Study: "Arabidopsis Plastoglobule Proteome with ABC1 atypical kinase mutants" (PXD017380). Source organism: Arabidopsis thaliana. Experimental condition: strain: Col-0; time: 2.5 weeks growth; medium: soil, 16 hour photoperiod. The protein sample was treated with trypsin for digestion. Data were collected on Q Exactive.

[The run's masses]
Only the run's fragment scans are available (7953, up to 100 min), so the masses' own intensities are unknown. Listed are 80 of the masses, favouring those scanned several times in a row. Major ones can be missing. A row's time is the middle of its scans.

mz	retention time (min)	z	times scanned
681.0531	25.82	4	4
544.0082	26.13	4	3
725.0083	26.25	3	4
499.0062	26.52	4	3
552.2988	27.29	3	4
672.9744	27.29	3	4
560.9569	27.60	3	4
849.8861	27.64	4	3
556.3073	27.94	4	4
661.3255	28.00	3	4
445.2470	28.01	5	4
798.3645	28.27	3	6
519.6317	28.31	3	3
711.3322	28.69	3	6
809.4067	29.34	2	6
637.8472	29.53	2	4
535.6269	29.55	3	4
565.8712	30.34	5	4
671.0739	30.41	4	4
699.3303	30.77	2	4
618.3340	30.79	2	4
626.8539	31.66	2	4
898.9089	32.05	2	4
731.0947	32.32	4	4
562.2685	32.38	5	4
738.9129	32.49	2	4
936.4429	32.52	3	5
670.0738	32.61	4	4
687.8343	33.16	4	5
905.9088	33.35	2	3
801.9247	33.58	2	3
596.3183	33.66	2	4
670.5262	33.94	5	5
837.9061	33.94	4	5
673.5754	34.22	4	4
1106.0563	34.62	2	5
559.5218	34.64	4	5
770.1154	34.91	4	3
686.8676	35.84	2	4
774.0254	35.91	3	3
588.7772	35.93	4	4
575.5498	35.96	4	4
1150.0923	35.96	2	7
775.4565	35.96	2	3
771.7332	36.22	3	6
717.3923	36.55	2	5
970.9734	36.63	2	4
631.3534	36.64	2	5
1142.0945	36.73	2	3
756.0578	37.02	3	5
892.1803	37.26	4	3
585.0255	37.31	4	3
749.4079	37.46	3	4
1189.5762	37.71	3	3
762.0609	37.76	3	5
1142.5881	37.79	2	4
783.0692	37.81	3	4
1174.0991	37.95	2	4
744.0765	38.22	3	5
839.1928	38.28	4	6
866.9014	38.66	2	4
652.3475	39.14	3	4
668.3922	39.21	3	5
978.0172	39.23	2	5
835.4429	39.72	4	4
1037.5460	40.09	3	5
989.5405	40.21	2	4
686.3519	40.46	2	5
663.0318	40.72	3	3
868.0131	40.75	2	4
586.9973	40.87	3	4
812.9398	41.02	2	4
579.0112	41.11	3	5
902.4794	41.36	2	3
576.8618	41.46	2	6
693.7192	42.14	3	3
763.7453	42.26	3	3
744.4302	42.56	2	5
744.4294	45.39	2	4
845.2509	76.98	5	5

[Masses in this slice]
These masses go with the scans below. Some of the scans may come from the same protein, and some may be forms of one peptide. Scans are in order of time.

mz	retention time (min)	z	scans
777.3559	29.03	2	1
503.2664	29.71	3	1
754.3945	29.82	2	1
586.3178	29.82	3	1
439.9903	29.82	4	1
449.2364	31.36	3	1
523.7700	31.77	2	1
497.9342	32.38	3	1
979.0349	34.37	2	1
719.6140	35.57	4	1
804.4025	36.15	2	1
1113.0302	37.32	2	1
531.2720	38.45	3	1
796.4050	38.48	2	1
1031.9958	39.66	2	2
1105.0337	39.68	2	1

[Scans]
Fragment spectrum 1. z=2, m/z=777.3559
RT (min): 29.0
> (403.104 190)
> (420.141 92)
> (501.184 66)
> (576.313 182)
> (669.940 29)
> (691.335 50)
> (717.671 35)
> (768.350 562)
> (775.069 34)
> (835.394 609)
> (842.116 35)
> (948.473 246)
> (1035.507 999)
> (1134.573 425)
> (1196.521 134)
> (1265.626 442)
Labelled peaks: 1035.507 y11; 835.394 y9; 768.350 precursor-H2O++; 1265.626 y13; 1134.573 y12; 948.473 y10; 403.104 b3-NH3; 576.313 y6; 420.141 b3; 691.335 y7
Assignment: QC(cam)MVSLGSDTGGSVR
P(correct): 99%
Protein: Glutamyl-tRNA(Gln) amidotransferase subunit A, chloroplastic/mitochondrial (GATA, Q9LI77)

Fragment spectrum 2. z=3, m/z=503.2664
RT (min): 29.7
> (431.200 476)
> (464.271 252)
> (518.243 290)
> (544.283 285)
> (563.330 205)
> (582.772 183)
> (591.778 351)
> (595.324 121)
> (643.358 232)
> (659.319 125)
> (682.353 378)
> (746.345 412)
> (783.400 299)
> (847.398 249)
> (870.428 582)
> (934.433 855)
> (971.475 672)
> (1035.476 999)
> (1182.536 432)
Labelled peaks: 1035.476 y9; 934.433 y8; 971.475 y9-CH4SO; 870.428 y8-CH4SO; 431.200 y3; 1182.536 y10; 746.345 y6; 682.353 y6-CH4SO; 591.778 y10++; 783.400 y7-CH4SO; 518.243 y9++; 544.283 y4; 847.398 y7; 582.772 y10-H2O++; 659.319 y5
Assignment: ILVFTSTSDIHM(ox)K
P(correct): 99%
Protein: Methylthioalkylmalate synthase 1, chloroplastic (MAM1, Q9FG67)

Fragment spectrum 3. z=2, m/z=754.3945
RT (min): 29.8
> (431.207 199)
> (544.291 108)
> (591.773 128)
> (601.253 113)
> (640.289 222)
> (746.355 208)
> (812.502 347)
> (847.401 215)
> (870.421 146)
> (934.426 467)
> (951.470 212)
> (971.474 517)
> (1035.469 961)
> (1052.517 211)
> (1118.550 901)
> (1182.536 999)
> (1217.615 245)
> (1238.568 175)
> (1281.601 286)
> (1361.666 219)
The same neutral mass as scan 2, at another charge and at about the same time. The peaks in common include scan 2's y3, y4, y6, y7, y8, y9, y10 and y10++.
Labelled peaks: 1182.536 y10; 1035.469 y9; 971.474 y9-CH4SO; 934.426 y8; 1281.601 y11; 1217.615 y11-CH4SO; 1361.666 b12; 847.401 y7; 746.355 y6; 431.207 y3; 870.421 y8-CH4SO; 591.773 y10++; 544.291 y4
Assignment: ILVFTSTSDIHM(ox)K
P(correct): 99%
Protein: Methylthioalkylmalate synthase 1, chloroplastic (MAM1, Q9FG67)

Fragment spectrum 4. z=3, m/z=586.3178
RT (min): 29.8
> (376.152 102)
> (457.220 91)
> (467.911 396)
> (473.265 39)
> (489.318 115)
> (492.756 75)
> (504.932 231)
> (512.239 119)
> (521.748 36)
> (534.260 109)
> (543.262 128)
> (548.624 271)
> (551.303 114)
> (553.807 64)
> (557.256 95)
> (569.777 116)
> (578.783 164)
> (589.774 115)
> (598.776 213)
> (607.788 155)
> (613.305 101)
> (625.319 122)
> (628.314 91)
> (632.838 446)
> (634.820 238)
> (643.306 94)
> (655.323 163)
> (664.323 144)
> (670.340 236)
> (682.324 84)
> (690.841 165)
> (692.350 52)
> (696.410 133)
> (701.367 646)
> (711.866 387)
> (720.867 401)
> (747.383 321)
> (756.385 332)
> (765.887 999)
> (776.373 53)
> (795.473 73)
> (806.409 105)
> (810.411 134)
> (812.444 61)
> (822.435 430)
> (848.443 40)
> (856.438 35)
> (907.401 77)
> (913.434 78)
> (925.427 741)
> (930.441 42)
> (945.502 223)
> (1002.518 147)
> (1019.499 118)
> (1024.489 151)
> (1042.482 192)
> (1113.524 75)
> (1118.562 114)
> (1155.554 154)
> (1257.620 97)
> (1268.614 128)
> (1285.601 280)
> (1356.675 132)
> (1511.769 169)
Labelled peaks: 765.887 y13++; 701.367 y12++; 632.838 y11++; 822.435 y14++; 720.867 b12++; 467.911 y12+++; 711.866 b12-H2O++; 756.385 b13++; 747.383 b13-H2O++; 548.624 y14+++; 634.820 b10++; 670.340 b11++; 945.502 y9; 1511.769 b13; 551.303 y10++; 812.444 b6; 692.350 y12-H2O++; 848.443 y8; 473.265 y9++
Assignment: ILEHYRPPFDATAVK
P(correct): 99%
Protein: Glutamyl-tRNA(Gln) amidotransferase subunit A, chloroplastic/mitochondrial (GATA, Q9LI77)

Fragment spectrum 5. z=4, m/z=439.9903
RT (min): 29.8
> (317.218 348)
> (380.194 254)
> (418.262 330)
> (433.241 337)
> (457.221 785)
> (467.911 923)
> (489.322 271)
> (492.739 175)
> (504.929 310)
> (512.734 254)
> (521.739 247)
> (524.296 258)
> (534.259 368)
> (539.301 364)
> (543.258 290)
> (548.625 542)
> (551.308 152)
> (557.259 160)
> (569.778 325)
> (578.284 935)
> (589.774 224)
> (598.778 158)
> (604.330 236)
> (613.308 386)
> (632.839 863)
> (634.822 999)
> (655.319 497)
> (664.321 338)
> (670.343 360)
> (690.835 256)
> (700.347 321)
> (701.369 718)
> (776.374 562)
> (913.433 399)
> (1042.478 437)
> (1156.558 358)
The same neutral mass as scan 4, in a different charge state and at about the same time. The peaks in common include that scan's b10++, b11++, y10++, y11++, y12++, y12+++ and y14+++.
Labelled peaks: 634.822 b10++; 467.911 y12+++; 632.839 y11++; 701.369 y12++; 548.625 y14+++; 670.343 b11++; 317.218 y3; 418.262 y4; 543.258 internal LEHY; 380.194 internal LEH; 604.330 y6; 551.308 y10++
Assignment: ILEHYRPPFDATAVK
P(correct): 99%
Protein: Glutamyl-tRNA(Gln) amidotransferase subunit A, chloroplastic/mitochondrial (GATA, Q9LI77)

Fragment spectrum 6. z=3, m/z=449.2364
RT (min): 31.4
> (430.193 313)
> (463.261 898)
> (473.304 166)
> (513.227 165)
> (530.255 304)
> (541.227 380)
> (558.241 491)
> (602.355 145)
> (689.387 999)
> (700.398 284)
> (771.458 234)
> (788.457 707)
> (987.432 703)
Labelled peaks: 689.387 y6; 463.261 y8++; 788.457 y7; 987.432 b8; 430.193 internal VSEN; 602.355 y5
Assignment: C(cam)FLHVSENVLK
P(correct): 99%
Protein: Glutamyl-tRNA(Gln) amidotransferase subunit A, chloroplastic/mitochondrial (GATA, Q9LI77)

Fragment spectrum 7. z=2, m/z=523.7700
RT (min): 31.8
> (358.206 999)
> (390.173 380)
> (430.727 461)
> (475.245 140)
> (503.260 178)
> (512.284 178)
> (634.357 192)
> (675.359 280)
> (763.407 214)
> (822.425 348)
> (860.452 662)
Labelled peaks: 358.206 y3; 860.452 y7; 430.727 y7++; 763.407 y6; 634.357 y5
Assignment: WPEYIPNK
P(correct): 50%
Next best: WPEYLPNK, 50%
Protein: Methylthioalkylmalate synthase 1, chloroplastic (MAM1, Q9FG67) (or a close relative)

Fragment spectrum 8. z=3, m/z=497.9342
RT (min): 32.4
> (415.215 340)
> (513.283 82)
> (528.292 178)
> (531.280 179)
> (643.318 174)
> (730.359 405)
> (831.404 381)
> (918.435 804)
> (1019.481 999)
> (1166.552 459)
Compared with scan 3, this peptide measures about 15.99 Da lighter. Shifted by that mass: scan 3's y3 to 415.215, y4 to 528.292, y6 to 730.359, y7 to 831.404, y8 to 918.435.
Labelled peaks: 1019.481 y9; 918.435 y8; 1166.552 y10; 730.359 y6; 831.404 y7; 415.215 y3; 528.292 y4; 643.318 y5
Assignment: ILVFTSTSDIHMK
P(correct): 99%
Protein: Methylthioalkylmalate synthase 1, chloroplastic (MAM1, Q9FG67)

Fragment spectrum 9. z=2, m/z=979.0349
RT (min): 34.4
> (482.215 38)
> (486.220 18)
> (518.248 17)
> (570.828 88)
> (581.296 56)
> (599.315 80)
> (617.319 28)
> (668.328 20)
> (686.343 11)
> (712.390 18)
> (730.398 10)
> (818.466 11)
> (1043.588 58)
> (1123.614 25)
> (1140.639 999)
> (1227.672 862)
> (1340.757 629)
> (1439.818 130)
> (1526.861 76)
Labelled peaks: 1140.639 y10; 1227.672 y11; 1340.757 y12; 1439.818 y13; 570.828 y10++; 1526.861 y14; 1043.588 y9; 617.319 b6; 1123.614 y10-NH3; 712.390 b7-H2O; 518.248 b5; 818.466 y7; 730.398 b7
Assignment: TIDTSVISPPQSQILTTR
P(correct): 90%
Protein: Glutamyl-tRNA(Gln) amidotransferase subunit A, chloroplastic/mitochondrial (GATA, Q9LI77)

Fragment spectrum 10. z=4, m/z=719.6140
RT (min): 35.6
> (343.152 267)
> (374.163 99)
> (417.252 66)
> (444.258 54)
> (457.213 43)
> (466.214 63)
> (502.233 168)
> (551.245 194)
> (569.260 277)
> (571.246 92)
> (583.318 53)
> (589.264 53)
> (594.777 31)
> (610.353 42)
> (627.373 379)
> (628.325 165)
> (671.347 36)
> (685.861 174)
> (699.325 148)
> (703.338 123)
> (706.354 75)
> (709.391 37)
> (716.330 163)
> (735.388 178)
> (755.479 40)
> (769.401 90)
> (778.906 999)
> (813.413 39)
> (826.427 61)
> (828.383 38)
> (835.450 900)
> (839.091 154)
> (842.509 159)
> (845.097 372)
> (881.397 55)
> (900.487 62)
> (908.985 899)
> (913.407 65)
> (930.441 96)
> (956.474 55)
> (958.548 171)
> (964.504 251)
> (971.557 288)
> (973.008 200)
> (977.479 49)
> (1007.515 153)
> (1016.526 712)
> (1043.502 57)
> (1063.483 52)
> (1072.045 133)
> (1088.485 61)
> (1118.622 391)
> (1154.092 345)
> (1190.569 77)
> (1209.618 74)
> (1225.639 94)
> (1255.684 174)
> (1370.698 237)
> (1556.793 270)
Labelled peaks: 778.906 y14++; 835.450 y15++; 908.985 y16++; 1016.526 y18++; 1118.622 y10; 627.373 y6; 845.097 y22+++; 1154.092 y20++; 971.557 y9; 569.260 b5; 1556.793 y14; 964.504 y17-NH3++; 1370.698 y12; 973.008 y17++; 551.245 b5-H2O; 735.388 y13++; 685.861 y12++; 1255.684 y11; 502.233 internal PEFQ; 716.330 b6; 842.509 y8; 1007.515 y18-H2O++; 1072.045 y19-NH3++; 1209.618 y21-H2O++; 417.252 y4; 913.407 b8-H2O; 900.487 y16-NH3++; 826.427 y15-H2O++; 589.264 internal PEFQS; 610.353 y6-NH3; 755.479 y7
Assignment: QDVPEFQSQFLSVDHFESKPLNGVK
P(correct): 99%
Protein: Glutamyl-tRNA(Gln) amidotransferase subunit A, chloroplastic/mitochondrial (GATA, Q9LI77)

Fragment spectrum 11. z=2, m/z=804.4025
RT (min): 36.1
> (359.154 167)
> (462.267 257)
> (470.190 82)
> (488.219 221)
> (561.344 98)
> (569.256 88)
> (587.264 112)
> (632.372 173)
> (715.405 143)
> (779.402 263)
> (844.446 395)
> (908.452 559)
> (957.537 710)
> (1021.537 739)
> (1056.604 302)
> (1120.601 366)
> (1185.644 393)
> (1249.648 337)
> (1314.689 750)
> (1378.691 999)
Labelled peaks: 1378.691 y12; 1314.689 y12-CH4SO; 1021.537 y9; 957.537 y9-CH4SO; 908.452 y8; 1185.644 y11-CH4SO; 1120.601 y10; 1249.648 y11; 1056.604 y10-CH4SO; 779.402 y7; 462.267 y4; 632.372 y6; 359.154 b3; 715.405 y7-CH4SO; 587.264 b5; 561.344 y5; 569.256 b5-H2O; 470.190 b4-H2O
Assignment: TQEEVIEM(ox)AVSSIR
P(correct): 99%
Protein: Methylthioalkylmalate synthase 1, chloroplastic (MAM1, Q9FG67) (or a close relative)

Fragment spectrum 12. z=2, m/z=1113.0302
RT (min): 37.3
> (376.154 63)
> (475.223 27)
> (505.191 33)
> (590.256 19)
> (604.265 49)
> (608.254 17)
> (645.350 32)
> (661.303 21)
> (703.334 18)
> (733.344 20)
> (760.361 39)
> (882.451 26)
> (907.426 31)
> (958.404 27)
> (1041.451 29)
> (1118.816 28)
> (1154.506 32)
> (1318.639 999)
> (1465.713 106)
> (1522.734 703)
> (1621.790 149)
Labelled peaks: 1318.639 y12; 1522.734 y14; 1621.790 y15; 1465.713 y13; 376.154 internal DIM(ox); 604.265 b5; 760.361 b7; 907.426 b8; 475.223 b4; 703.334 b6
Assignment: VDIM(ox)EVGFPGSSEEELETIK
P(correct): 90%
Protein: Methylthioalkylmalate synthase 1, chloroplastic (MAM1, Q9FG67)

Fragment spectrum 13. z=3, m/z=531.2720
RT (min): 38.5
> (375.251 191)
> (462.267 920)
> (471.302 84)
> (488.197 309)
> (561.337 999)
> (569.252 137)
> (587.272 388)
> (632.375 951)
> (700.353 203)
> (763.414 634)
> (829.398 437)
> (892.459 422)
Relative to scan 11, the neutral mass is about 16.00 Da lighter. Shared peaks include that scan's b5, y4, y5 and y6. Moved by the same mass: scan 11's y7 to 763.414, y8 to 892.459.
Labelled peaks: 561.337 y5; 632.375 y6; 462.267 y4; 763.414 y7; 829.398 b7; 892.459 y8; 587.272 b5; 488.197 b4; 700.353 b6; 569.252 b5-H2O
Assignment: TQEEVIEMAVSSIR
P(correct): 99%
Protein: Methylthioalkylmalate synthase 1, chloroplastic (MAM1, Q9FG67) (or a close relative)

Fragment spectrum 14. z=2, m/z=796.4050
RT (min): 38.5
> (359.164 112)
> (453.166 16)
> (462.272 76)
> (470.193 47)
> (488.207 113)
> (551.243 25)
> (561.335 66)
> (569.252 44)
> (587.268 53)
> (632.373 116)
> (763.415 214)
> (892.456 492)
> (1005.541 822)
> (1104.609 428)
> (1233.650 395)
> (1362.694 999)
Same neutral mass as scan 13, in a different charge state and at about the same time. Recurring here: scan 13's b5, y4, y5, y6, y7 and y8.
Labelled peaks: 1362.694 y12; 1005.541 y9; 892.456 y8; 1104.609 y10; 1233.650 y11; 763.415 y7; 632.373 y6; 462.272 y4; 561.335 y5; 587.268 b5; 470.193 b4-H2O; 569.252 b5-H2O
Assignment: TQEEVIEMAVSSIR
P(correct): 99%
Protein: Methylthioalkylmalate synthase 1, chloroplastic (MAM1, Q9FG67) (or a close relative)

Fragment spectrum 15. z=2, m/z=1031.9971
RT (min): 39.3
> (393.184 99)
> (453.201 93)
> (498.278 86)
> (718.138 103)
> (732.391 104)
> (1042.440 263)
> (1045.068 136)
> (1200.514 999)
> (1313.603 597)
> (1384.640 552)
Labelled peaks: 1200.514 y10; 1313.603 y11; 1384.640 y12; 1042.440 y8; 498.278 b5-H2O
Assignment: ILMGTYALSAGYYDAYYK
P(correct): 60%
Next best: other, 40%
Protein: Glutamyl-tRNA(Gln) amidotransferase subunit A, chloroplastic/mitochondrial (GATA, Q9LI77), if the peptide is right

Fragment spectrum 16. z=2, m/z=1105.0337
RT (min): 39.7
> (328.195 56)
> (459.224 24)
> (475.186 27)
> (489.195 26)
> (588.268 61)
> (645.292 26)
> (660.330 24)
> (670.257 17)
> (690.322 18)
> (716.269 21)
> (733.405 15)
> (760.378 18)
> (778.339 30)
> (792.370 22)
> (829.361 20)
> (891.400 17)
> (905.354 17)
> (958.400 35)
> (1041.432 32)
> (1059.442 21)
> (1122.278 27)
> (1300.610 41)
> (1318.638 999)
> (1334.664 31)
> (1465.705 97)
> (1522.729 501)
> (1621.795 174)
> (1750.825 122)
Relative to scan 12, the neutral mass is about 15.99 Da lighter. Recurring here: scan 12's y12, y13, y14 and y15. Shifted by that mass: scan 12's b4 to 459.224, b5 to 588.268.
Labelled peaks: 1318.638 y12; 1522.729 y14; 1621.795 y15; 1750.825 y16; 1465.705 y13; 588.268 b5; 459.224 b4
Assignment: VDIMEVGFPGSSEEELETIK
P(correct): 90%
Protein: Methylthioalkylmalate synthase 1, chloroplastic (MAM1, Q9FG67)

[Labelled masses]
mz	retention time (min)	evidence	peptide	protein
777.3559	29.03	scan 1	QC(cam)MVSLGSDTGGSVR	GATA
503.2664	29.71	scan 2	ILVFTSTSDIHM(ox)K	MAM1
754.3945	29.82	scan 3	ILVFTSTSDIHM(ox)K	MAM1
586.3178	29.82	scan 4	ILEHYRPPFDATAVK	GATA
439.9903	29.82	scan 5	ILEHYRPPFDATAVK	GATA
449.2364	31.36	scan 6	C(cam)FLHVSENVLK	GATA
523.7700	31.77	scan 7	WPEYIPNK (I or L uncertain)	MAM1 (or a close relative)
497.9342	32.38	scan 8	ILVFTSTSDIHMK	MAM1
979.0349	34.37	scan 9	TIDTSVISPPQSQILTTR	GATA
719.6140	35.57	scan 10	QDVPEFQSQFLSVDHFESKPLNGVK	GATA
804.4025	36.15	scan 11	TQEEVIEM(ox)AVSSIR	MAM1 (or a close relative)
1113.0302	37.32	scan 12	VDIM(ox)EVGFPGSSEEELETIK	MAM1
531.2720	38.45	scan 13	TQEEVIEMAVSSIR	MAM1 (or a close relative)
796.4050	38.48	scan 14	TQEEVIEMAVSSIR	MAM1 (or a close relative)
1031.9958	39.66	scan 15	ILMGTYALSAGYYDAYYK (uncertain)	GATA, if the peptide is right
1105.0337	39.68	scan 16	VDIMEVGFPGSSEEELETIK	MAM1

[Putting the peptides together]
- Scans 1, 4, 5, 6, 9 and 10: 5 peptides of Glutamyl-tRNA(Gln) amidotransferase subunit A, chloroplastic/mitochondrial (GATA, Q9LI77). These scans cover residues 33-50, 80-90, 132-146, 203-217 and 280-304 of its 537 residues. Scan 15 may belong here too.
- Scans 2, 3, 7, 8, 11, 12, 13, 14 and 16: 4 peptides of Methylthioalkylmalate synthase 1, chloroplastic (MAM1, Q9FG67). These scans cover residues 71-78, 120-139, 185-197 and 203-216 of its 506 residues. 2 of the peptides could also come from a close relative.